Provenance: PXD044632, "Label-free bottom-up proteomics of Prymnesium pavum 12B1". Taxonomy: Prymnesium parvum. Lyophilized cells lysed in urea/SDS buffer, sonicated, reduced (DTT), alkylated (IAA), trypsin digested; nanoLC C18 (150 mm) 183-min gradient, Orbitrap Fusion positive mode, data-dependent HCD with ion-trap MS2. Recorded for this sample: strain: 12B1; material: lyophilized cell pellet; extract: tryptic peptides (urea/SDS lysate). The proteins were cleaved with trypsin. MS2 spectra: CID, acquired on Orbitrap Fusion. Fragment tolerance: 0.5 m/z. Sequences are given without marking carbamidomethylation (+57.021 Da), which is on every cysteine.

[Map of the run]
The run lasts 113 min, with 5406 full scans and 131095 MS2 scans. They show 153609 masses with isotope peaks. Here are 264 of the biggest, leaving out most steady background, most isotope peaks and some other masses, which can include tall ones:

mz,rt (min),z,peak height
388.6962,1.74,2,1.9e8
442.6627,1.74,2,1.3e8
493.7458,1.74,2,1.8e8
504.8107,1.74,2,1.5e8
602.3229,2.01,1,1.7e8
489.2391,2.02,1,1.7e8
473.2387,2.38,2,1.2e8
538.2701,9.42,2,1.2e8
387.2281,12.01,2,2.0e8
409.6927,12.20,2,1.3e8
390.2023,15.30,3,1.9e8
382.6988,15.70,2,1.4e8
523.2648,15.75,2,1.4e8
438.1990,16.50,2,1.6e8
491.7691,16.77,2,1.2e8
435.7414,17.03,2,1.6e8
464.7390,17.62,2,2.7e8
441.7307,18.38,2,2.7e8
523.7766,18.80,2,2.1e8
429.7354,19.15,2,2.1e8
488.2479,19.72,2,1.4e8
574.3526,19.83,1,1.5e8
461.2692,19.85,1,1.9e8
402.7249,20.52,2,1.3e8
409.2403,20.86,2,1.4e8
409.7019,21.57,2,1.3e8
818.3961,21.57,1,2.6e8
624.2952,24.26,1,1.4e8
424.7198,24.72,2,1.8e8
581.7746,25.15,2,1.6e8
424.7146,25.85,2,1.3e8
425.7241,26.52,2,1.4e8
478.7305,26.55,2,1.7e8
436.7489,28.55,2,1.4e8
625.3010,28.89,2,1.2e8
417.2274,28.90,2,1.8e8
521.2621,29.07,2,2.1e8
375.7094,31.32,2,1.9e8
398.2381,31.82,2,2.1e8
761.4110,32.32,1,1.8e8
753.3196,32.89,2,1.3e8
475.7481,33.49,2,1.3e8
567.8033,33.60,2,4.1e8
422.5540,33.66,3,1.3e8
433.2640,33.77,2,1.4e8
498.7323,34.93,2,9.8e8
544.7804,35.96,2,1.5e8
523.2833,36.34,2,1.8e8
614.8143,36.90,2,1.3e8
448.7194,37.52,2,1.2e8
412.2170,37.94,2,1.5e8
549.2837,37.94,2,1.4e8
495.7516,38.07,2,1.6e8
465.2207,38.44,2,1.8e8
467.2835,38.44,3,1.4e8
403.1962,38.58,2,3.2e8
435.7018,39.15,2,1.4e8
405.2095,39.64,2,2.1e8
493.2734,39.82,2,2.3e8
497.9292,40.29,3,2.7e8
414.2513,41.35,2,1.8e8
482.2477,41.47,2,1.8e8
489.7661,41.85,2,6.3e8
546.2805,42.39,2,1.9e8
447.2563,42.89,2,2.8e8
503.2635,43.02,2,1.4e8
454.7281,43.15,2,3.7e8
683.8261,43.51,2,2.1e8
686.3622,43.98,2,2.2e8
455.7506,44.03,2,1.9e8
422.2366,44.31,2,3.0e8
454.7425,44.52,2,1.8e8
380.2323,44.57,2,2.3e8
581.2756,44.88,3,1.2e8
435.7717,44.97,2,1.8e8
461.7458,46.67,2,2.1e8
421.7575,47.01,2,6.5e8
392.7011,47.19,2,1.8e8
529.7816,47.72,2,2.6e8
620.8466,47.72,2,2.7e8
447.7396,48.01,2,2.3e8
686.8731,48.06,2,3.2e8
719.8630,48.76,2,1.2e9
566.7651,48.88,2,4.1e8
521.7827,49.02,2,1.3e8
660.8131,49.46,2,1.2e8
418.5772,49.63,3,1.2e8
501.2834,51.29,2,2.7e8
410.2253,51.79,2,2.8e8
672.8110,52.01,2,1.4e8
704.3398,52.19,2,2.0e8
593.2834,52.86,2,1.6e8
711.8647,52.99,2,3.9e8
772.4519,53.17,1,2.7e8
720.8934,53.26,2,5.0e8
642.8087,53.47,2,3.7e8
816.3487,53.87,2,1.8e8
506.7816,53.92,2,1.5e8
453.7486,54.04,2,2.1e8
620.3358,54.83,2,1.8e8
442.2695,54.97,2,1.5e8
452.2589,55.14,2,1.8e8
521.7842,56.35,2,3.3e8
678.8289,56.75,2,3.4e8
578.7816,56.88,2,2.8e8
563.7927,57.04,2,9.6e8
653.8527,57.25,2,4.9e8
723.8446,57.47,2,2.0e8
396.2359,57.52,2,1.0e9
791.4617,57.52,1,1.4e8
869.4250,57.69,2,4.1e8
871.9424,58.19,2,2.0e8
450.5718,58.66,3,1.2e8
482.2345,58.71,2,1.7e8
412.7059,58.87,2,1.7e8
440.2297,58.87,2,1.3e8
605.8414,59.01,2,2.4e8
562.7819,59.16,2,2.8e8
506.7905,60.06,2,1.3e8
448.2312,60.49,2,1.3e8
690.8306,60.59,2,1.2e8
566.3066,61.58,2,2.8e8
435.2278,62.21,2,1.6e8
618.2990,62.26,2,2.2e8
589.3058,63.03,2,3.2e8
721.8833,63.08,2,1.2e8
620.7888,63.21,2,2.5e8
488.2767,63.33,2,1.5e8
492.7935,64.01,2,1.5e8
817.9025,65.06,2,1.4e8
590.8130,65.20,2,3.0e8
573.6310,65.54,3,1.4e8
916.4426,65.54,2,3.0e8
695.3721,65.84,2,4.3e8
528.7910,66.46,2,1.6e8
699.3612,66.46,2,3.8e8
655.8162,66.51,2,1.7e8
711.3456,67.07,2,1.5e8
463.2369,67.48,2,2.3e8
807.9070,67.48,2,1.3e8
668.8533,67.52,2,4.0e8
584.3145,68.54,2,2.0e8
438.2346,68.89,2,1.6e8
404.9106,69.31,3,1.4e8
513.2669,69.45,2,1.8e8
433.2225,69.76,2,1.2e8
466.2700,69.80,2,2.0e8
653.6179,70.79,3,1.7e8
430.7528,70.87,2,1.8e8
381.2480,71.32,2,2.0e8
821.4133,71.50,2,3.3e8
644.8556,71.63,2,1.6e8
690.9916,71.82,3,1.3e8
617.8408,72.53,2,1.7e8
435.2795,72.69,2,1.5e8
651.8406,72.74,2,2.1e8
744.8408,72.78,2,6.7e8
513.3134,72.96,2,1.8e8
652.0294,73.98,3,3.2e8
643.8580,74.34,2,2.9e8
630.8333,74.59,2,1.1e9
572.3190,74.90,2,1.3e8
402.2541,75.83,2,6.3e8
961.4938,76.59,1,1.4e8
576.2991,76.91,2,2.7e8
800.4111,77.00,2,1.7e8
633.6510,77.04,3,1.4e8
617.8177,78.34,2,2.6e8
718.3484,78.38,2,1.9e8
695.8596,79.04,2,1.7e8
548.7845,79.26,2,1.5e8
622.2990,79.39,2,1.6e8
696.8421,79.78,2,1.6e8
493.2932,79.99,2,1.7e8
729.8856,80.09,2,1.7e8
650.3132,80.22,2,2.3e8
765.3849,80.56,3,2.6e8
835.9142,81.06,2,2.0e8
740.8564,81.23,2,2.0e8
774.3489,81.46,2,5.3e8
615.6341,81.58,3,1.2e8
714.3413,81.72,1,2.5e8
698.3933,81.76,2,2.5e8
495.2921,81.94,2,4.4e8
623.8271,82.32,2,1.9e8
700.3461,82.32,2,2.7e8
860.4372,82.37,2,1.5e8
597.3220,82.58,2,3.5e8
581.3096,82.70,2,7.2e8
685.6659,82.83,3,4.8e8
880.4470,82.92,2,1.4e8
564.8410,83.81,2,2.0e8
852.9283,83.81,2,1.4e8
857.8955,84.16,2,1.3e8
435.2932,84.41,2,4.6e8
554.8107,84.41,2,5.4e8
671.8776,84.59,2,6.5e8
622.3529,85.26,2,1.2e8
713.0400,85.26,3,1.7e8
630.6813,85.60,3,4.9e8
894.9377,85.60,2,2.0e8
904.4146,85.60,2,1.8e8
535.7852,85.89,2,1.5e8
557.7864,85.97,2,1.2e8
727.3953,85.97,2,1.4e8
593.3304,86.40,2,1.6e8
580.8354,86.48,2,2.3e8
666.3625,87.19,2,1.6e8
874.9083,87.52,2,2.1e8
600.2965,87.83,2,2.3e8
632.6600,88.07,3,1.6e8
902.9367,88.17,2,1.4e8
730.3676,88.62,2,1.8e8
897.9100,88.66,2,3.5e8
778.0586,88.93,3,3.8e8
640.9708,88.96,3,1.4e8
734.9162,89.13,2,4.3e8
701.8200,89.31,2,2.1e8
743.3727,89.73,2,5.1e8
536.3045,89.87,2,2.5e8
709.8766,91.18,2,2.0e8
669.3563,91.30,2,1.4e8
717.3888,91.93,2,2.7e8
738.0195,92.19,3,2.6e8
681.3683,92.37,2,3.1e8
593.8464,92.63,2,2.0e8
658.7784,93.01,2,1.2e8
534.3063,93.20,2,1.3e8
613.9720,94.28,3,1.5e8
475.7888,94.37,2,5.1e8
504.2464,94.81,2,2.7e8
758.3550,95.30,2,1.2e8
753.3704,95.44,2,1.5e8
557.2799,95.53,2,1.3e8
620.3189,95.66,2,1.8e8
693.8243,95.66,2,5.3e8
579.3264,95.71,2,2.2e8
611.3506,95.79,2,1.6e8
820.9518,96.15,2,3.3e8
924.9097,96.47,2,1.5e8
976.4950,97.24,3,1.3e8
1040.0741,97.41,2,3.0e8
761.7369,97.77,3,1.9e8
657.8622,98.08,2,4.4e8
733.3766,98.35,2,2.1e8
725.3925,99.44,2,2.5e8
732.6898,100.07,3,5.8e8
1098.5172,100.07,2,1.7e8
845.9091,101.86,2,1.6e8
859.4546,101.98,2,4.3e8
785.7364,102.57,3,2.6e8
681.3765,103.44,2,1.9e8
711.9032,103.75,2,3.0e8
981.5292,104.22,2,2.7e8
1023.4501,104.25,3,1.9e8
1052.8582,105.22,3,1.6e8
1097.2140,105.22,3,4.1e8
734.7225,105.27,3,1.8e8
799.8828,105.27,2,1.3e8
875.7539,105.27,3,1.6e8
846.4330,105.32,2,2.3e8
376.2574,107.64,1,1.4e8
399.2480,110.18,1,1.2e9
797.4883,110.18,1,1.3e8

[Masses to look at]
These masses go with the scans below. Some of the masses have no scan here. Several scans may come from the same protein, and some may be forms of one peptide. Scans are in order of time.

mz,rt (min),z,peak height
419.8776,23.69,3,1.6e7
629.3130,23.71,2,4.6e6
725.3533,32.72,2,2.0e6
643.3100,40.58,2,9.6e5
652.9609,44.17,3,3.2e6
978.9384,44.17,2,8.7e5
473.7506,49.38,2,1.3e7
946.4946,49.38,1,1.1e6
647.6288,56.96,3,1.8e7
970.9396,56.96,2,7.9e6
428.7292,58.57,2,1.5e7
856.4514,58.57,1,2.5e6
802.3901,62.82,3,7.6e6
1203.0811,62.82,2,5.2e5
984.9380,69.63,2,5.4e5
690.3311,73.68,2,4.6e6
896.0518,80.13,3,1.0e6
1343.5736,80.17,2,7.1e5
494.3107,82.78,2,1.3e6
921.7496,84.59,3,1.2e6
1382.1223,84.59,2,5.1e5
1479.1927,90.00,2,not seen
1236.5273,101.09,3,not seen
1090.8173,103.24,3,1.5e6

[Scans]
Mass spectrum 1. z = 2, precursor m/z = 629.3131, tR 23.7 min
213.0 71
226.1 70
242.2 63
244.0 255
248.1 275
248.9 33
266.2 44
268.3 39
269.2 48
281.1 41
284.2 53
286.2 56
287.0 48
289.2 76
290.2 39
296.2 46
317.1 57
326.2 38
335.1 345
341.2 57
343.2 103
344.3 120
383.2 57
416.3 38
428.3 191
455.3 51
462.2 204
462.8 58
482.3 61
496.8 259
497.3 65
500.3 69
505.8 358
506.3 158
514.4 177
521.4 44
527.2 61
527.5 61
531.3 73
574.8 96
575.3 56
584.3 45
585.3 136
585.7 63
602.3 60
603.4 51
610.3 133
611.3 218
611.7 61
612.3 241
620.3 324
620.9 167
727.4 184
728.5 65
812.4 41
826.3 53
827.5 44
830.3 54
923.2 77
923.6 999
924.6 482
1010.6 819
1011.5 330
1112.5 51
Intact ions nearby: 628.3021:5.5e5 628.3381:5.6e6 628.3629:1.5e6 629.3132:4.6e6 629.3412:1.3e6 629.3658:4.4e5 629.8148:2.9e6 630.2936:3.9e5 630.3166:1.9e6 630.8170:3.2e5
Fragment matches:
284.2  y2 +HK
341.2  y3 +G
428.3  y4 +S
527.2  y5 +V
727.4  y7 +VT
923.6  y9 +PV
462.2  y9^2
1010.6  y10 +S
505.8  y10^2
248.1  b2 +SC
335.1  b3 +S
531.3  b5 +PV
266.2  y2-H2O
610.3  y6-H2O
611.3  y6-NH3
496.8  y10-H2O^2
317.1  b3-H2O
612.3  b6-H2O
812.4  b8-H2O
602.3  a6
620.3  precursor-H2O^2
728.5  y7+i
924.6  y9+i
1011.5  y10+i
Best candidate: SCSPVVTVSGHK
Estimated probability: 0.99
Protein: Uncharacterized protein (AB1Y20_019565, A0AB34JW85)

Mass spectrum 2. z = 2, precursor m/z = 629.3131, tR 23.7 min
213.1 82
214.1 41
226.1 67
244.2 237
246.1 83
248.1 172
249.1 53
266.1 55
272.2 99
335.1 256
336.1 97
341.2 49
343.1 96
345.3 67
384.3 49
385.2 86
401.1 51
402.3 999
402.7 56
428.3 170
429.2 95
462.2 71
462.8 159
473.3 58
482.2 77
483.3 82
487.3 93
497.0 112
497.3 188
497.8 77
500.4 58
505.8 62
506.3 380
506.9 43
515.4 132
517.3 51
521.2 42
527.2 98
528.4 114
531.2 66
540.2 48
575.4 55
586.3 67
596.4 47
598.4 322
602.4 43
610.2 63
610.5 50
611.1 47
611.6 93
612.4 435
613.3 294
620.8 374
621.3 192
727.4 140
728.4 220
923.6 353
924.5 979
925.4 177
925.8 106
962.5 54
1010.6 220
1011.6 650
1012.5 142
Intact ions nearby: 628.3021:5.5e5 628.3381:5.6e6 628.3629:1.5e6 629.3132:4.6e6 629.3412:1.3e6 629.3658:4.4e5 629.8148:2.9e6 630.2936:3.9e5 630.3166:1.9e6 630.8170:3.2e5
Same precursor as scan 1 and at about the same time. Recurring here: scan 1's b5, y3, y4, y5, y7, y9, y10 and y10^2.
Fragment matches:
341.2  y3 +GHK
428.3  y4 +S
527.2  y5 +V
727.4  y7 +VT
923.6  y9 +PV
462.8  y9^2
1010.6  y10 +S
505.8  y10^2
248.1  b2 +SC
335.1  b3 +S
531.2  b5 +PV
266.1  y2-H2O
497.0  y10-H2O^2
612.4  b6-H2O
602.4  a6
Best candidate: SCSPVVTVSGHK
Estimated probability: 0.99
Protein: Uncharacterized protein (AB1Y20_019565, A0AB34JW85)

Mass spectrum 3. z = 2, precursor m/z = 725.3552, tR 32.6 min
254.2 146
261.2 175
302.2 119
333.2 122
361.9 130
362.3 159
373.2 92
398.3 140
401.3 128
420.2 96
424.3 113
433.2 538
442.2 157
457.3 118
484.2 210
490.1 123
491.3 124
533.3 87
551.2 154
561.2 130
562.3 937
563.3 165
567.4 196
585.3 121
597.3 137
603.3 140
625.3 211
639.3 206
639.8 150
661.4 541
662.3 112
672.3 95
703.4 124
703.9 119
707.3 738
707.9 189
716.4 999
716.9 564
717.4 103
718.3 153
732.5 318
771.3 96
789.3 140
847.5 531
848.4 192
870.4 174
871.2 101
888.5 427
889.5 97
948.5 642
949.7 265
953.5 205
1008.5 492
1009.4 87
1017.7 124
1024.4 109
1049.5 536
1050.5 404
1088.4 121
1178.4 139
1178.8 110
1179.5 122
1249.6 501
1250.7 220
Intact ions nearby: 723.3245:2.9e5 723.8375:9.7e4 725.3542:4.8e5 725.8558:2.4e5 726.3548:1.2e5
Fragment matches:
261.2  y2 +NK
362.3  y3 +T
433.2  y4 +A
562.3  y5 +E
661.4  y6 +V
732.5  y7 +A
847.5  y8 +D
424.3  y8^2
948.5  y9 +T
1049.5  y10 +T
1178.4  y11 +E
1249.6  y12 +A
625.3  y12^2
401.3  b4
603.3  b6 +TT
718.3  b7 +D
789.3  b8 +A
888.5  b9 +V
1088.4  b11 +EA
254.2  b3-H2O
484.2  b5-H2O
585.3  b6-H2O
771.3  b8-H2O
870.4  b9-H2O
373.2  a4
716.4  precursor-H2O^2
563.3  y5+i
662.3  y6+i
848.4  y8+i
871.2  b9-H2O+i
889.5  b9+i
949.7  y9+i
1050.5  y10+i
1250.7  y12+i
Best candidate: VTAETTDAVEATNK
Estimated probability: 0.99
Protein: Zn(2)-C6 fungal-type domain-containing protein (AB1Y20_000950, A0AB34K6W8)

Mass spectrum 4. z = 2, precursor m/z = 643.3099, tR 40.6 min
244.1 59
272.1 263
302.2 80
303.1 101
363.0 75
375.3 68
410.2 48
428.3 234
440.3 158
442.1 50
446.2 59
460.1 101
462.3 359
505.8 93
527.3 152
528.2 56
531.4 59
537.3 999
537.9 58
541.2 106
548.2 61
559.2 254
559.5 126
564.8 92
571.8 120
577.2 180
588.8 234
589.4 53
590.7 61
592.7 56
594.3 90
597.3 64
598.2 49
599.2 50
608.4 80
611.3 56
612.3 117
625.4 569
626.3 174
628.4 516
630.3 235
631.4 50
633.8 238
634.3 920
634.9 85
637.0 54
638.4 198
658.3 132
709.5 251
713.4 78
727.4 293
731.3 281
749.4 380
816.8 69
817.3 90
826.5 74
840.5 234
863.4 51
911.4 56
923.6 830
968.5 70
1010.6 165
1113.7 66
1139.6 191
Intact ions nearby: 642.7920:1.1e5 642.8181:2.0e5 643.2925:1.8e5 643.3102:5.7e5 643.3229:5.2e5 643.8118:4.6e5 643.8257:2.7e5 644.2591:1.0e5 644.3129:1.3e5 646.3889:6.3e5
Against scan 1, the neutral mass is about 27.99 Da heavier. Recurring here: that scan's y4, y5, y7, y9, y9^2, y10 and y10^2. Moved by the same mass: scan 1's b3 to 363.0, b5 to 559.2.
Fragment matches:
428.3  y4
527.3  y5 +V
628.4  y6 +T
727.4  y7 +V
826.5  y8 +V
923.6  y9 +P
462.3  y9^2
1010.6  y10 +S
505.8  y10^2
363.0  b3 +[Formyl]-SCS
460.1  b4 +P
559.2  b5 +V
658.3  b6 +V
1139.6  b11
410.2  y4-H2O
611.3  y6-NH3
709.5  y7-H2O
442.1  b4-H2O
541.2  b5-H2O
634.3  precursor-H2O^2
528.2  y5+i
Best candidate: [Formyl]-SCSPVVTVSGHK
Estimated probability: 0.85
Protein: Uncharacterized protein (AB1Y20_019565, A0AB34JW85)

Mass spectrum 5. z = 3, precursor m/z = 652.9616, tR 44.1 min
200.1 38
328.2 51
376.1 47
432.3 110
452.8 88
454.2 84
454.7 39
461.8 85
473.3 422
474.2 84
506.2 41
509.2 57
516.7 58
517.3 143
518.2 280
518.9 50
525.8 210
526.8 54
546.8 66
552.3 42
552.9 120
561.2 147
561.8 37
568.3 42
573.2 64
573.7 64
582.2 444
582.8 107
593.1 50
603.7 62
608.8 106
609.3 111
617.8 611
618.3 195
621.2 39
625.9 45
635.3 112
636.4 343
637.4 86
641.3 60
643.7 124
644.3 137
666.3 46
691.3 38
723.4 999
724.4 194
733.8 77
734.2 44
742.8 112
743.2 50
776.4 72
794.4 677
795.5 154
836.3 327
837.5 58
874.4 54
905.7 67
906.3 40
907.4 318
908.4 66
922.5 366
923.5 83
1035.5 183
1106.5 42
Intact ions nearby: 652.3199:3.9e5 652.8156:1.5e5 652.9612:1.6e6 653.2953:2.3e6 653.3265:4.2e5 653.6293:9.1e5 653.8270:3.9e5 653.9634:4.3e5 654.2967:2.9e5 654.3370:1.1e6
Fragment matches:
376.1  y4
473.3  y5 +P
636.4  y6 +Y
723.4  y7 +S
794.4  y8 +A
922.5  y9 +Q
461.8  y9^2
525.8  y10^2 +Q
561.2  y11^2 +A
506.2  b4
666.3  b5 +C
836.3  b7 +GL
907.4  b8 +A
454.2  b8^2
1035.5  b9 +Q
518.2  b9^2
582.2  b10^2 +Q
742.8  b13^2 +ASY
200.1  y2-H2O
776.4  y8-H2O
452.8  y9-H2O^2
516.7  y10-H2O^2
552.3  y11-H2O^2
509.2  b9-H2O^2
617.8  b11^2 or y12^2
474.2  y5+i
637.4  y6+i
724.4  y7+i
795.5  y8+i
837.5  b7+i
908.4  b8+i
923.5  y9+i
Best candidate: DKDM[Oxidation]CGLAQQASYPTGAK
Estimated probability: 0.99
Protein: Uncharacterized protein (AB1Y20_019565, A0AB34JW85)

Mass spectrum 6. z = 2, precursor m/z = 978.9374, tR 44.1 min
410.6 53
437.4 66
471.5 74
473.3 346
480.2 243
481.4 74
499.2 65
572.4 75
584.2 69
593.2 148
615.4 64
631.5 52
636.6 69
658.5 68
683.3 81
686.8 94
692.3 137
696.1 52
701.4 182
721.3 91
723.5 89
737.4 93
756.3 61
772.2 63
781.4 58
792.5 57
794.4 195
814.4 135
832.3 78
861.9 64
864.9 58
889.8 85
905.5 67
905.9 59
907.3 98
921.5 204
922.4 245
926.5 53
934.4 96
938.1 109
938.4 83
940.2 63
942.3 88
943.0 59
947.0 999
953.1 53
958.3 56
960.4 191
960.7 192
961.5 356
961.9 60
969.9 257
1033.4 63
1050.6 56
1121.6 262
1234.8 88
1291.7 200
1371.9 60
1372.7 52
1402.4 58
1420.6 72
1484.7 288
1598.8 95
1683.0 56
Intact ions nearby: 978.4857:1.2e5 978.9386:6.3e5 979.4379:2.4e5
The same neutral mass as scan 5, in a different charge state and at about the same time. The peaks in common include scan 5's b8, y5, y7, y8 and y9.
Fragment matches:
473.3  y5
723.5  y7 +SY
794.4  y8 +A
922.4  y9 +Q
1050.6  y10 +Q
1121.6  y11 +A
1234.8  y12 +L
1291.7  y13 +G
1598.8  y15 +M[Oxidation]C
921.5  y17^2 +KD
907.3  b8
1484.7  b13
905.5  y9-NH3
969.9  precursor-H2O^2
Best candidate: DKDM[Oxidation]CGLAQQASYPTGAK
Estimated probability: 0.99
Protein: Uncharacterized protein (AB1Y20_019565, A0AB34JW85)

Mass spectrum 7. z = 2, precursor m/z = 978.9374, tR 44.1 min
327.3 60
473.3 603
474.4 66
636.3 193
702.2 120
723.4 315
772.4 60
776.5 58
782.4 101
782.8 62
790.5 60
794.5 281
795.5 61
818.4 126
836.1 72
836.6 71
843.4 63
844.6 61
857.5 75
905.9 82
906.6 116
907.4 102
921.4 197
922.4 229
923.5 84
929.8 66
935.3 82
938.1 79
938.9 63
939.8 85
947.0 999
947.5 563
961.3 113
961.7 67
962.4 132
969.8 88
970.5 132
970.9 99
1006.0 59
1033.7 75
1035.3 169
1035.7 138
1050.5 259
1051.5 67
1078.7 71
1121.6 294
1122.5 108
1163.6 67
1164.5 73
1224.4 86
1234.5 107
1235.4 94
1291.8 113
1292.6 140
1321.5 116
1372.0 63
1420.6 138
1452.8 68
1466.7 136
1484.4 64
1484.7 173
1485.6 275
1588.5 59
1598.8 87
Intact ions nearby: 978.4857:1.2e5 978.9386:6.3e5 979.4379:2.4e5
Same precursor as scan 6 and at about the same time. Shared peaks include scan 6's y7, y8, y9, y10, y11, y13, y15 and y17^2.
Fragment matches:
473.3  y5
636.3  y6 +Y
723.4  y7 +S
794.5  y8 +A
922.4  y9 +Q
1050.5  y10 +Q
1121.6  y11 +A
1291.8  y13 +GL
1598.8  y15 +M[Oxidation]C
857.5  y16^2 +D
921.4  y17^2 +K
1035.3  b9
1163.6  b10 +Q
1321.5  b12 +AS
1484.7  b13 +Y
776.5  y8-H2O
1033.7  y10-NH3
818.4  b7-H2O
1466.7  b13-H2O
1234.5  b11 or y12
969.8  precursor-H2O^2
474.4  y5+i
795.5  y8+i
923.5  y9+i
1051.5  y10+i
1122.5  y11+i
Best candidate: DKDM[Oxidation]CGLAQQASYPTGAK
Estimated probability: 0.99
Protein: Uncharacterized protein (AB1Y20_019565, A0AB34JW85)

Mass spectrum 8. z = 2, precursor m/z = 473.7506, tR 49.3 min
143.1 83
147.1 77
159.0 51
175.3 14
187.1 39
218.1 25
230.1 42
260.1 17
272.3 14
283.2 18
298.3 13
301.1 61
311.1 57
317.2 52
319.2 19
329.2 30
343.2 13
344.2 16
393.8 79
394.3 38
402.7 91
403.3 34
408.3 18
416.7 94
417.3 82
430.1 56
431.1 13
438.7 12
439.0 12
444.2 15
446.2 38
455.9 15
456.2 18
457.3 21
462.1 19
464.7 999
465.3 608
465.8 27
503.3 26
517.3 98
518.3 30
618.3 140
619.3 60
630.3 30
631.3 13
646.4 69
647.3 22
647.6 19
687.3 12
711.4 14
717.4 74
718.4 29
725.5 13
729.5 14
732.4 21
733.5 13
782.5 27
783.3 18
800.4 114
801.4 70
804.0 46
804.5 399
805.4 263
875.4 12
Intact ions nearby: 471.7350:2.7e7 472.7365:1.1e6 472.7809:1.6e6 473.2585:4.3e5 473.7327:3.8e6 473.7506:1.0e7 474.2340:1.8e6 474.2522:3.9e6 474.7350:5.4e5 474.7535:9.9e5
Fragment matches:
147.1  y1 +K
218.1  y2 +A
317.2  y3 +V
503.3  y4 +W
618.3  y5 +D
717.4  y6 +V
804.5  y7 +S
402.7  y7^2
143.1  b2 +AA
230.1  b3 +S
329.2  b4 +V
630.3  b6 +DW
800.4  b8 +VA
311.1  b4-H2O
782.5  b8-H2O
464.7  precursor-H2O^2
159.0  imm(W)
619.3  y5+i
631.3  b6+i
718.4  y6+i
801.4  b8+i
805.4  y7+i
Best candidate: AASVDWVAK
Estimated probability: 0.99
Protein: Uncharacterized protein (AB1Y20_019565, A0AB34JW85)

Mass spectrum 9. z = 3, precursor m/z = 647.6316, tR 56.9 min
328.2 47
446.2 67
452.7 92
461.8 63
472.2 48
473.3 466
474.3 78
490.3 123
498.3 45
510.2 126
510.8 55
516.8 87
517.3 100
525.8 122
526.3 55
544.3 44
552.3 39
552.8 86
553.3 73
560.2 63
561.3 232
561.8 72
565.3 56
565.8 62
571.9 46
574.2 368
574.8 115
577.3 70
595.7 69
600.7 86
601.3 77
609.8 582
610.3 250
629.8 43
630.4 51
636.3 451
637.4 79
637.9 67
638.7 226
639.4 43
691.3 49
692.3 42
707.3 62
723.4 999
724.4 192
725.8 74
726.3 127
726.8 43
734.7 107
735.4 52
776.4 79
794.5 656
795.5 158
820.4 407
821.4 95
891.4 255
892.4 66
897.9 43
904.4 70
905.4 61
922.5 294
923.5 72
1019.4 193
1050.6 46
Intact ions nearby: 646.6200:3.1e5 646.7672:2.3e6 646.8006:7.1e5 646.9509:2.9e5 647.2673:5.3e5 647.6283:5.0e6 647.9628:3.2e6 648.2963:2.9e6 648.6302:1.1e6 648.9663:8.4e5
Against scan 6, the neutral mass is about 15.99 Da lighter. Shared peaks include scan 6's y5, y7, y8, y9 and y10. Moved by the same mass: that scan's b8 to 891.4.
Fragment matches:
473.3  y5
636.3  y6 +Y
723.4  y7 +S
794.5  y8 +A
922.5  y9 +Q
461.8  y9^2
1050.6  y10 +Q
525.8  y10^2
561.3  y11^2 +A
490.3  b4
707.3  b6 +CG
820.4  b7 +L
891.4  b8 +A
446.2  b8^2
1019.4  b9 +Q
510.2  b9^2
574.2  b10^2 +Q
609.8  b11^2 +A
734.7  b13^2 +SY
776.4  y8-H2O
452.7  y9-H2O^2
516.8  y10-H2O^2
472.2  b4-H2O
600.7  b11-H2O^2
474.3  y5+i
724.4  y7+i
795.5  y8+i
821.4  b7+i
892.4  b8+i
923.5  y9+i
Best candidate: DKDMCGLAQQASYPTGAK
Estimated probability: 0.99
Protein: Uncharacterized protein (AB1Y20_019565, A0AB34JW85)

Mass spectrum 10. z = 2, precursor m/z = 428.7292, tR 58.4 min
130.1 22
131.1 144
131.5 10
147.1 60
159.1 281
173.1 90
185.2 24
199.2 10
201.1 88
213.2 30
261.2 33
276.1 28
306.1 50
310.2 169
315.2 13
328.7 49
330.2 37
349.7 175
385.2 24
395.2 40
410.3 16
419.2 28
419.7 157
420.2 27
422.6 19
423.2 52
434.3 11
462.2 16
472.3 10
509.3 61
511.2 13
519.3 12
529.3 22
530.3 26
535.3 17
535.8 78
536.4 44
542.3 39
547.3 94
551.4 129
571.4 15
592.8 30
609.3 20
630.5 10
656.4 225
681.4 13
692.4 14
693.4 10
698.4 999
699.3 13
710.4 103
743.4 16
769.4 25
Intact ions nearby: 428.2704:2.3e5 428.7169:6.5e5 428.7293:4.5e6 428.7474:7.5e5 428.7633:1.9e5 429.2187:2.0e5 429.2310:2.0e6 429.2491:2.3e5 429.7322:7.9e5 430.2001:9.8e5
Fragment matches:
147.1  y1 +K
310.2  y2 +Y
423.2  y3 +L
551.4  y4 +Q
276.1  y4^2
698.4  y5 +F
349.7  y5^2
769.4  y6 +A
385.2  y6^2
159.1  b2 +SA
306.1  b3 +F
434.3  b4 +Q
547.3  b5 +L
710.4  b6 +Y
130.1  y1-NH3
529.3  b5-H2O
530.3  b5-NH3
131.1  a2
419.7  precursor-H2O^2
699.3  y5+i
Best candidate: SAFQLYK
Estimated probability: 0.99
Protein: Uncharacterized protein (AB1Y20_019565, A0AB34JW85)

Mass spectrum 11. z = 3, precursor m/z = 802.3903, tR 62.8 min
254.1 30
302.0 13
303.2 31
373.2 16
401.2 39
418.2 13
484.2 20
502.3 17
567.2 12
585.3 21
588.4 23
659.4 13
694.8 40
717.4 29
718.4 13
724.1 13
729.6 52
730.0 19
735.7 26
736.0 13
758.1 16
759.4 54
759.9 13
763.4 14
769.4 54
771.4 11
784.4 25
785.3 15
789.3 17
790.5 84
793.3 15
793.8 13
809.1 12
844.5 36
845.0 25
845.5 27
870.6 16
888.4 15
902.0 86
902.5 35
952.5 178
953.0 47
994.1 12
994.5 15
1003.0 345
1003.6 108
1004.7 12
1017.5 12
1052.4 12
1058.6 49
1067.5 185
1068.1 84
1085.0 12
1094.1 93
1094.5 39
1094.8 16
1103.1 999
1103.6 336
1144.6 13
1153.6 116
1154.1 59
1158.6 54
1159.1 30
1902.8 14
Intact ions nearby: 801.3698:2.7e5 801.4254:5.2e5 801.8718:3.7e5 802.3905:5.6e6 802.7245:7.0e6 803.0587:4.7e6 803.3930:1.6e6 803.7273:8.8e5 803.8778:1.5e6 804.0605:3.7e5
Fragment matches:
303.2  y3 +GVK
588.4  y6 +AVD
717.4  y7 +E
694.8  y13^2
759.4  y14^2 +E
844.5  y16^2 +AV
902.0  y17^2 +D
952.5  y18^2 +T
1003.0  y19^2 +T
1067.5  y20^2 +E
1103.1  y21^2 +A
735.7  y21^3
1153.6  y22^2 +T
769.4  y22^3
1058.6  y20-H2O^2
1094.1  y21-H2O^2
254.1  b3-H2O
585.3  b6-H2O
Best candidate: VTAETTDAVEATNKEQEAVDGVK
Estimated probability: 0.99
Protein: Zn(2)-C6 fungal-type domain-containing protein (AB1Y20_000950, A0AB34K6W8)

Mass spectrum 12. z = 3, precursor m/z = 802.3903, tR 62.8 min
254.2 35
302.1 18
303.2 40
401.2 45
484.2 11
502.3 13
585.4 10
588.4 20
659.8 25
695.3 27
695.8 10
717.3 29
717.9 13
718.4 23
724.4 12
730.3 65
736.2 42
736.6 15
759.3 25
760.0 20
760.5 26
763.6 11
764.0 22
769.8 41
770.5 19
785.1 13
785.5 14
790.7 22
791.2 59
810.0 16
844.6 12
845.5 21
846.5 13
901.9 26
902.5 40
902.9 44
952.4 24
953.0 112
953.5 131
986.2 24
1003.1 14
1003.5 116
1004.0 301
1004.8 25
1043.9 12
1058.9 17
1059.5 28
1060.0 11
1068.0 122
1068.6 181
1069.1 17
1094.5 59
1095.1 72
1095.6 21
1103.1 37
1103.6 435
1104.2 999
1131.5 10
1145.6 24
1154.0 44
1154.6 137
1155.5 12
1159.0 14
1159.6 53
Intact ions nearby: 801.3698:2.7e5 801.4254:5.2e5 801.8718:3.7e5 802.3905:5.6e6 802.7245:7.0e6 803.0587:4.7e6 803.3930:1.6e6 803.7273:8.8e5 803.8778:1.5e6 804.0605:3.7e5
Same precursor as scan 11 and at about the same time. The peaks in common include that scan's y3, y6, y7, y14^2, y17^2, y18^2, y19^2 and y21^2.
Fragment matches:
303.2  y3 +GVK
588.4  y6 +AVD
717.3  y7 +E
845.5  y8 +Q
759.3  y14^2
901.9  y17^2 +DAV
952.4  y18^2 +T
1003.5  y19^2 +T
1103.1  y21^2 +AE
254.2  b3-H2O
846.5  y8+i
Best candidate: VTAETTDAVEATNKEQEAVDGVK
Estimated probability: 0.90
Protein: Zn(2)-C6 fungal-type domain-containing protein (AB1Y20_000950, A0AB34K6W8)

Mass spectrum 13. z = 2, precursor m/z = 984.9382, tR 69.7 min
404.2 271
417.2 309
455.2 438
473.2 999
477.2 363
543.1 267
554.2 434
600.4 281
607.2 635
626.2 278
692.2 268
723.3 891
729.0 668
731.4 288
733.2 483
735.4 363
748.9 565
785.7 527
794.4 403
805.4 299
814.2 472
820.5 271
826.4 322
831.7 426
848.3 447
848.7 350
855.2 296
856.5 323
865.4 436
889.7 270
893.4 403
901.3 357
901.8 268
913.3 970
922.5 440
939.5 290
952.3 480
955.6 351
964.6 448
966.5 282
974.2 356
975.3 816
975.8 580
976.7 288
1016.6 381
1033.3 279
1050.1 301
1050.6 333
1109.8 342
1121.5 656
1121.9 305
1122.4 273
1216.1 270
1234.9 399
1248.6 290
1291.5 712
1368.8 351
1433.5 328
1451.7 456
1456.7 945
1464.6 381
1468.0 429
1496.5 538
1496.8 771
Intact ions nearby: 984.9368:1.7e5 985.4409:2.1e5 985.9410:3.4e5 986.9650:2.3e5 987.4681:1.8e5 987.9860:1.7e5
Against scan 9, this peptide measures about 27.99 Da heavier. The peaks in common include scan 9's y5, y7, y8, y9 and y10. Moved by the same mass: that scan's b7 to 848.3.
Fragment matches:
473.2  y5
723.3  y7 +SY
794.4  y8 +A
922.5  y9 +Q
1050.6  y10 +Q
1121.5  y11 +A
1291.5  y13 +GL
1451.7  y14 +C
913.3  y17^2 +KDM
848.3  b7
901.3  b8-H2O
975.8  precursor-H2O^2
Best candidate: [Formyl]-DKDMCGLAQQASYPTGAK
Estimated probability: 0.90
Protein: Uncharacterized protein (AB1Y20_019565, A0AB34JW85)

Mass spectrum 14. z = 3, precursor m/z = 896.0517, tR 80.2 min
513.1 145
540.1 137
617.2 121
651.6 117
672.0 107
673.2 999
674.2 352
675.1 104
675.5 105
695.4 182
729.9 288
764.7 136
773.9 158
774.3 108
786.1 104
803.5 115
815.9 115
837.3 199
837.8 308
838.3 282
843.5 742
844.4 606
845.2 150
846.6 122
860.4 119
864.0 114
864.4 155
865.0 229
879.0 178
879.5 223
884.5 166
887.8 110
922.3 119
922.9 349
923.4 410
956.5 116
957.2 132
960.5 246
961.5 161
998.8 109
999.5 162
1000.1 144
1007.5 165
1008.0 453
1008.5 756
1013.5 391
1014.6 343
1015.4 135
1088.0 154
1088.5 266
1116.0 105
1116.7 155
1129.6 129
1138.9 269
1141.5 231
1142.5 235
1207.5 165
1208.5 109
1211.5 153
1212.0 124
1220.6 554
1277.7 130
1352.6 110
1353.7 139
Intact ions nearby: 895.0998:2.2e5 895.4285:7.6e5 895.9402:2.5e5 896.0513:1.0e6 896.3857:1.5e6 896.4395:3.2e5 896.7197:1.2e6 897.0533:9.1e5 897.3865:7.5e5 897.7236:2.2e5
Fragment matches:
513.1  y4
673.2  y5 +C
843.5  y7 +GI
956.5  y8 +L
1013.5  y9 +G
1141.5  y10 +Q
864.0  y15^2
617.2  b6
960.5  b10
1207.5  b12 +SC
837.8  b16^2
922.9  b18^2 +GL
1008.0  b20^2 +GI
674.2  y5+i
961.5  b10+i
1208.5  b12+i
Best candidate: AADAQCGTNASCKPIQGLGICTYDD
Estimated probability: 0.90
Protein: Uncharacterized protein (AB1Y20_019565, A0AB34JW85)

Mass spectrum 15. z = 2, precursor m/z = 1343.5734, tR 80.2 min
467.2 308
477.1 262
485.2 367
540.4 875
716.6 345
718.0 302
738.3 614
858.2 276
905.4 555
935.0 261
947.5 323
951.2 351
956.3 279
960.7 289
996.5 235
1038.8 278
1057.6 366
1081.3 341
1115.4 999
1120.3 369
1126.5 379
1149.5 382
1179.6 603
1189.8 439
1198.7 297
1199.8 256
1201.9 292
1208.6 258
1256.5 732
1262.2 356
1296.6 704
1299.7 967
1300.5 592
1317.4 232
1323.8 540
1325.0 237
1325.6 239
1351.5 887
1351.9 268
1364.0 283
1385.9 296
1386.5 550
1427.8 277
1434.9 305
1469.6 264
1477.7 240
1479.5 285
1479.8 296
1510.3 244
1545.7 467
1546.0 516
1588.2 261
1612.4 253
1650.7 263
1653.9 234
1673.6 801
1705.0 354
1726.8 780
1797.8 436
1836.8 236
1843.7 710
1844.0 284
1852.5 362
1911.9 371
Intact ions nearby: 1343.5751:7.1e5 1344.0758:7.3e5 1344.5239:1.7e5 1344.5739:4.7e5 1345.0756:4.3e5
Fragment matches:
956.3  y8
1351.5  y12
1479.8  y13 +K
1726.8  y15 +SC
1797.8  y16 +A
1911.9  y17 +N
1115.4  y20^2 +CGT
1179.6  y21^2 +Q
1545.7  b15
1673.6  b16 +Q
1843.7  b18 +GL
951.2  b19^2 +G
1317.4  b13-H2O
Best candidate: AADAQCGTNASCKPIQGLGICTYDD
Estimated probability: 0.99
Protein: Uncharacterized protein (AB1Y20_019565, A0AB34JW85)

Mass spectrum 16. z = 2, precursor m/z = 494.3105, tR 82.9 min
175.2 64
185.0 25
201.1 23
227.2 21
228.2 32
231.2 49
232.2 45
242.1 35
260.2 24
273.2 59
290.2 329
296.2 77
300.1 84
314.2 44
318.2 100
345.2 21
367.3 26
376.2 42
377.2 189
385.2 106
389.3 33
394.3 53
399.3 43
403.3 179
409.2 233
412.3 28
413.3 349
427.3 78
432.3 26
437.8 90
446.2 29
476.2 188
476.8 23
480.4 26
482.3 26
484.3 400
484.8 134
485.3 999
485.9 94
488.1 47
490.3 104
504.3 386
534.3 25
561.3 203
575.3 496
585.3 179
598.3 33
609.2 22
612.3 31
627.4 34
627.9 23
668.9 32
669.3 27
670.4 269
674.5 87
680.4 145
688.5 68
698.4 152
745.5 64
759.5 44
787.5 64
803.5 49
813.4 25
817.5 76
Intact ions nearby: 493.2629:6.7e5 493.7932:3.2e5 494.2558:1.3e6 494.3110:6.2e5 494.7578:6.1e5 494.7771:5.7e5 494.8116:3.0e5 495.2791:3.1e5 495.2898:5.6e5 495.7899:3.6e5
Fragment matches:
175.2  y1 +R
389.3  y3 +TL
490.3  y4 +T
561.3  y5 +A
674.5  y6 +L
787.5  y7 +L
437.8  y8^2 +S
201.1  b2 +LS
314.2  b3 +L
427.3  b4 +L
813.4  b8
296.2  b3-H2O
409.2  b4-H2O
480.4  b5-H2O
485.3  precursor-H2O^2
Best candidate: LSLLATTLR
Estimated probability: 0.98
Protein: Enoyl reductase (ER) domain-containing protein (AB1Y20_013271, A0AB34IK65)

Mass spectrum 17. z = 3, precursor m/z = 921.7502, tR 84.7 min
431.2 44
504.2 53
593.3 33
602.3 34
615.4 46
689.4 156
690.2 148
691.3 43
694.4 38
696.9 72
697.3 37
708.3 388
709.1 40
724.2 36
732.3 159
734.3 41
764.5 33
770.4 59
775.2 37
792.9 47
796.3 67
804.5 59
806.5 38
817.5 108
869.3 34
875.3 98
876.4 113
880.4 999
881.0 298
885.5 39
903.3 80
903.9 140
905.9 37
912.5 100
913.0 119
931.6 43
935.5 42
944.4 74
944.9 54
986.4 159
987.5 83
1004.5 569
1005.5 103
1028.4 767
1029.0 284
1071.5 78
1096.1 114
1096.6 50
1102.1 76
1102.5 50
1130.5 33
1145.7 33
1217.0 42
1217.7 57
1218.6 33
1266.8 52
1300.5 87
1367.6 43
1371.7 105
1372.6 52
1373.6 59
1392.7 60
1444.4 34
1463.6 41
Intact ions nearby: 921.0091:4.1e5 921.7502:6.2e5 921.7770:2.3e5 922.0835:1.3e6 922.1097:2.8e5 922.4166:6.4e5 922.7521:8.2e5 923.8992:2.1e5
Fragment matches:
689.4  y6
804.5  y7 +D
875.3  y8 +A
1392.7  y12
696.9  y12^2
1463.6  y13 +A
732.3  y13^2
796.3  y14^2 +Q
944.4  y17^2 +QPA
1028.4  y19^2 +PA
1102.1  y20^2 +F
1145.7  y21^2 +S
708.3  b6
876.4  b8 +PA
1300.5  b12
1371.7  b13 +A
880.4  y16^2 or b16^2
986.4  b9-H2O or y9-H2O
1004.5  y9 or b9
1372.6  b13+i
Best candidate: VDMQSFPAQPAQAPQYEADPAMQSR
Estimated probability: 0.90
Protein: Zn(2)-C6 fungal-type domain-containing protein (AB1Y20_000950, A0AB34K6W8)

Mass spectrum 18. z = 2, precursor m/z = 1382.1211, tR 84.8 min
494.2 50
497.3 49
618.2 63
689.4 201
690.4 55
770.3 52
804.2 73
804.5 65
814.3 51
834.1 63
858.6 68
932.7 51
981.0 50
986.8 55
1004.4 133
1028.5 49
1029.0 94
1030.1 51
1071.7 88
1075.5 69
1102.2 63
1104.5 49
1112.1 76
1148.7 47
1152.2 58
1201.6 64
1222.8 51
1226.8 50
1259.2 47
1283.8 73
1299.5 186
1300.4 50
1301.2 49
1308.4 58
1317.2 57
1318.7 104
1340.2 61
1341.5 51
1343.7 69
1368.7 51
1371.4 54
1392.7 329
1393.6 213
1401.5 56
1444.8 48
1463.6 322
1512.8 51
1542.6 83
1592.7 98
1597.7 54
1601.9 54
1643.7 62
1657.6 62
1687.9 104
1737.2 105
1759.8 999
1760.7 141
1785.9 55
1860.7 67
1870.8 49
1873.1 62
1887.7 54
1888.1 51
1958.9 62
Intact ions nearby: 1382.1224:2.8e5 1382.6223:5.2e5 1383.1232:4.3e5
Same neutral mass as scan 17, in a different charge state and at about the same time. Recurring here: scan 17's y6, y7, y12, y13, y19^2 and y20^2.
Fragment matches:
689.4  y6
804.5  y7 +D
1392.7  y12
1463.6  y13 +A
1759.8  y16 +PAQ
1958.9  y18 +AQ
1028.5  y19^2 +P
1102.2  y20^2 +F
1343.7  a13
1004.4  y9 or b9
1393.6  y12+i
1760.7  y16+i
Best candidate: VDMQSFPAQPAQAPQYEADPAMQSR
Estimated probability: 0.90
Protein: Zn(2)-C6 fungal-type domain-containing protein (AB1Y20_000950, A0AB34K6W8)

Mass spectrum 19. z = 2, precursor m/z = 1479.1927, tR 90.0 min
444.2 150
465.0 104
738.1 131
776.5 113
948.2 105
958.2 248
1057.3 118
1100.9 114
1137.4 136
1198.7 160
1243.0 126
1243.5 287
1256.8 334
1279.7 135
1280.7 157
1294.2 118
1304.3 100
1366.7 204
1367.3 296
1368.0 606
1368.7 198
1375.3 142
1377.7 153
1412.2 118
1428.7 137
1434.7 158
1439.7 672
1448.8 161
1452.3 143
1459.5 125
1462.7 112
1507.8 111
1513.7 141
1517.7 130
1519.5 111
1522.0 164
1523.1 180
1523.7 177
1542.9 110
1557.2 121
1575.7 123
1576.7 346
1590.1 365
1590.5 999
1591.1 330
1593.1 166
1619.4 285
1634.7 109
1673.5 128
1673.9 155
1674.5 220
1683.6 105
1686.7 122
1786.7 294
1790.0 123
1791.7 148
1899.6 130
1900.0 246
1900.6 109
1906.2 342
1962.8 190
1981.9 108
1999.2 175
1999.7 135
Fragment matches:
465.0  y5
738.1  y8 +GTD
958.2  y10 +GY
1057.3  y11 +V
1439.7  y15
1576.7  y16 +H
1243.0  y25^2
1517.7  b15
1673.5  b17 +GV
1786.7  b18 +L
1900.0  b19 +I
444.2  a5
Best candidate: SGVLDSTSCGTSLDHGVLIVGYGTDSSSGK as its M+1 isotope
Estimated probability: 0.90
Protein: Uncharacterized protein (AB1Y20_019565, A0AB34JW85)

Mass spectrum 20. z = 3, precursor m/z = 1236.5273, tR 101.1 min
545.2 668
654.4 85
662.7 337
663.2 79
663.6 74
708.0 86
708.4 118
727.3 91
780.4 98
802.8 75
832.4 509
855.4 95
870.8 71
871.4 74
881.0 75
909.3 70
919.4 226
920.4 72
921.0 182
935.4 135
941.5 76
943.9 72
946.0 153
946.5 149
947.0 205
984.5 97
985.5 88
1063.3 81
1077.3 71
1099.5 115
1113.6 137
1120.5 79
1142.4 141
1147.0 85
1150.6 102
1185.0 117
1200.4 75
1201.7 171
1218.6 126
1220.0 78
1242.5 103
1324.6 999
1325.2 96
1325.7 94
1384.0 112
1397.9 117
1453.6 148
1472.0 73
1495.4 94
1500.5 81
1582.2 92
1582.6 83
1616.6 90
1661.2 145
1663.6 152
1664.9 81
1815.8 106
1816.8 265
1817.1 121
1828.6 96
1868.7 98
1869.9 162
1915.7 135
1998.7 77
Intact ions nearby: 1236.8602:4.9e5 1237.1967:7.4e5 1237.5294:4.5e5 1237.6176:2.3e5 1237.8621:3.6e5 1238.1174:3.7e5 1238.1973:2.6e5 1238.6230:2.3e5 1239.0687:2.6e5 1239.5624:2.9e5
Fragment matches:
545.2  y5
708.4  y6 +Y
855.4  y7 +F
984.5  y8 +E
1099.5  y9 +D
1324.6  y11 +PQ
662.7  y11^2
1663.6  y14 +PLE
832.4  y14^2
1185.0  y20^2
1384.0  y24^2
1661.2  y30^2
654.4  b7
941.5  b10 +DTA
1113.6  b12 +GD
1242.5  b13 +E
1582.6  b16 +PNE
1915.7  b19 +SDM
1500.5  b28^2
1582.2  b29^2 +Y
727.3  y12^2 or b15^2
1453.6  y12 or b15
Best candidate: DVTAPVADTAGDEPNESDMEPLEPQDEFYPSGER
Estimated probability: 0.99
Protein: Zn(2)-C6 fungal-type domain-containing protein (AB1Y20_000950, A0AB34K6W8)

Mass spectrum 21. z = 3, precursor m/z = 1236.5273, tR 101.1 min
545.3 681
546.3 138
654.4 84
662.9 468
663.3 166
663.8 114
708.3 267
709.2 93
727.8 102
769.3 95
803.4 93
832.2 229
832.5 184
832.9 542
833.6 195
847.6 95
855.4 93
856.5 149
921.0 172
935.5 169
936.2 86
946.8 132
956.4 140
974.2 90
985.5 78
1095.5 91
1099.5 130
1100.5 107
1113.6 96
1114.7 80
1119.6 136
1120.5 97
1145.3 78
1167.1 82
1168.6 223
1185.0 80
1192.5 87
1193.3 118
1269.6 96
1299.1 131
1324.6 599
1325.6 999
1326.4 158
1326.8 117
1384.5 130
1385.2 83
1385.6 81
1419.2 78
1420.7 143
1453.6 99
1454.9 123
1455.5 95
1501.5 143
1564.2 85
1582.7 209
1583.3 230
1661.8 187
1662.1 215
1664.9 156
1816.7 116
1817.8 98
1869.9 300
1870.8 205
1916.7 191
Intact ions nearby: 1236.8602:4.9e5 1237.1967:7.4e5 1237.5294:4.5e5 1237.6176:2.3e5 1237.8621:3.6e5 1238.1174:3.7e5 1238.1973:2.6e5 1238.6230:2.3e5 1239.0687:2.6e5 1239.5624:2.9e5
The same precursor as scan 20 and at about the same time. Shared peaks include that scan's y6, y7, y9, y11, y11^2, y14^2, y20^2 and y24^2.
Fragment matches:
545.3  y5
708.3  y6 +Y
855.4  y7 +F
1099.5  y9 +DE
1324.6  y11 +PQ
662.9  y11^2
832.5  y14^2 +PLE
1185.0  y20^2
1384.5  y24^2
654.4  b7
769.3  b8 +D
1113.6  b12
1582.7  b16
1192.5  b23^2
1095.5  b12-H2O
1453.6  y12 or b15
546.3  y5+i
709.2  y6+i
1100.5  y9+i
1114.7  b12+i
Best candidate: DVTAPVADTAGDEPNESDMEPLEPQDEFYPSGER
Estimated probability: 0.90
Protein: Zn(2)-C6 fungal-type domain-containing protein (AB1Y20_000950, A0AB34K6W8)

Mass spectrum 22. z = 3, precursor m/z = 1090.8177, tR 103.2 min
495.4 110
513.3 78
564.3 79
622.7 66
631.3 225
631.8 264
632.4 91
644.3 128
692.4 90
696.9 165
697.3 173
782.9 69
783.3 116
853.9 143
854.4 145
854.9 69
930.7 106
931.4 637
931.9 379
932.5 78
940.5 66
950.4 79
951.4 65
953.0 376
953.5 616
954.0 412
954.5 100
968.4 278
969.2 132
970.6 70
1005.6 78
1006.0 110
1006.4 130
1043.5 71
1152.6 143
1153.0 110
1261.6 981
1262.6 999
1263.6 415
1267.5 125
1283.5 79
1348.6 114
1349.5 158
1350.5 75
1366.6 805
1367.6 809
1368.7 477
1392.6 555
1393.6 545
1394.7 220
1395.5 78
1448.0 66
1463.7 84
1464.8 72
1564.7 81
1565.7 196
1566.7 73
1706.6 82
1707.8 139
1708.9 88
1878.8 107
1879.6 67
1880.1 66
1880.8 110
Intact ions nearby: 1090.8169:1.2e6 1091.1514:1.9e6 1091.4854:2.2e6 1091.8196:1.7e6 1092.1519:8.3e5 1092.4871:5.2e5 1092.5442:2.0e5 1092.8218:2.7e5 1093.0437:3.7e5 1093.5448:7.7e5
Fragment matches:
564.3  y6
692.4  y7 +Q
1261.6  y12
631.3  y12^2
1392.6  y13 +M
696.9  y13^2
1564.7  y15 +TA
783.3  y15^2
953.0  y19^2
968.4  b8
1267.5  b11 +PSD
1366.6  b12 +V
853.9  b16^2
1878.8  b18 +TA
1005.6  b19^2 +M
950.4  b8-H2O
1348.6  b12-H2O
1349.5  b12-NH3
1463.7  y14 or b13
969.2  b8+i
1350.5  b12-NH3+i
1367.6  b12+i
1393.6  y13+i
1879.6  b18+i
Best candidate: CTGLFQTCPSDVPSGVTAMPQCALQDASGSK
Estimated probability: 0.90
Protein: a variant or close relative of Uncharacterized protein (AB1Y20_019565, A0AB34JW85)

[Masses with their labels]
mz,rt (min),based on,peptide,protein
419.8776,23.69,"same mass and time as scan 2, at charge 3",SCSPVVTVSGHK,Uncharacterized protein (A0AB34JW85)
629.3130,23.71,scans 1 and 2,SCSPVVTVSGHK,Uncharacterized protein (A0AB34JW85)
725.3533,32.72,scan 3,VTAETTDAVEATNK,Zn(2)-C6 fungal-type domain-containing protein (A0AB34K6W8)
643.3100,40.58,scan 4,[Formyl]-SCSPVVTVSGHK,Uncharacterized protein (A0AB34JW85)
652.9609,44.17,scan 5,DKDM[Oxidation]CGLAQQASYPTGAK,Uncharacterized protein (A0AB34JW85)
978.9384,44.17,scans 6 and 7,DKDM[Oxidation]CGLAQQASYPTGAK,Uncharacterized protein (A0AB34JW85)
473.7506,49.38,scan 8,AASVDWVAK,Uncharacterized protein (A0AB34JW85)
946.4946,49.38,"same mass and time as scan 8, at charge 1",AASVDWVAK,Uncharacterized protein (A0AB34JW85)
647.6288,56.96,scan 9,DKDMCGLAQQASYPTGAK,Uncharacterized protein (A0AB34JW85)
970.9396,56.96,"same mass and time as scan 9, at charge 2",DKDMCGLAQQASYPTGAK,Uncharacterized protein (A0AB34JW85)
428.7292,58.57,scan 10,SAFQLYK,Uncharacterized protein (A0AB34JW85)
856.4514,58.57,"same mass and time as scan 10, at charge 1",SAFQLYK,Uncharacterized protein (A0AB34JW85)
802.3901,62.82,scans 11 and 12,VTAETTDAVEATNKEQEAVDGVK,Zn(2)-C6 fungal-type domain-containing protein (A0AB34K6W8)
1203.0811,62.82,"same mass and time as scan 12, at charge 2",VTAETTDAVEATNKEQEAVDGVK,Zn(2)-C6 fungal-type domain-containing protein (A0AB34K6W8)
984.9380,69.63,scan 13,[Formyl]-DKDMCGLAQQASYPTGAK,Uncharacterized protein (A0AB34JW85)
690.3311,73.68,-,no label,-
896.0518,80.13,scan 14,AADAQCGTNASCKPIQGLGICTYDD,Uncharacterized protein (A0AB34JW85)
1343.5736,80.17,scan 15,AADAQCGTNASCKPIQGLGICTYDD,Uncharacterized protein (A0AB34JW85)
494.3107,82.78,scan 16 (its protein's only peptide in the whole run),LSLLATTLR,Enoyl reductase (ER) domain-containing protein (A0AB34IK65) (rests on one peptide)
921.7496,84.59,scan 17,VDMQSFPAQPAQAPQYEADPAMQSR,Zn(2)-C6 fungal-type domain-containing protein (A0AB34K6W8)
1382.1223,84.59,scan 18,VDMQSFPAQPAQAPQYEADPAMQSR,Zn(2)-C6 fungal-type domain-containing protein (A0AB34K6W8)
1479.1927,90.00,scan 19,SGVLDSTSCGTSLDHGVLIVGYGTDSSSGK as its M+1 isotope,Uncharacterized protein (A0AB34JW85)
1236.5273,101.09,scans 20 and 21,DVTAPVADTAGDEPNESDMEPLEPQDEFYPSGER,Zn(2)-C6 fungal-type domain-containing protein (A0AB34K6W8)
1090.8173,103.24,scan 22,CTGLFQTCPSDVPSGVTAMPQCALQDASGSK,a variant or close relative of Uncharacterized protein (A0AB34JW85)

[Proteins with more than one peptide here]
- Scans 1, 2, 4, 5, 6, 7, 8, 9, 10, 13, 14, 15, 19 and 22: 7 peptides of Uncharacterized protein (AB1Y20_019565, A0AB34JW85) or of its close relatives.
- Scans 3, 11, 12, 17, 18, 20 and 21: 4 peptides of Zn(2)-C6 fungal-type domain-containing protein (AB1Y20_000950, A0AB34K6W8). These scans cover residues 2-24, 57-90 and 342-366 of its 401 residues.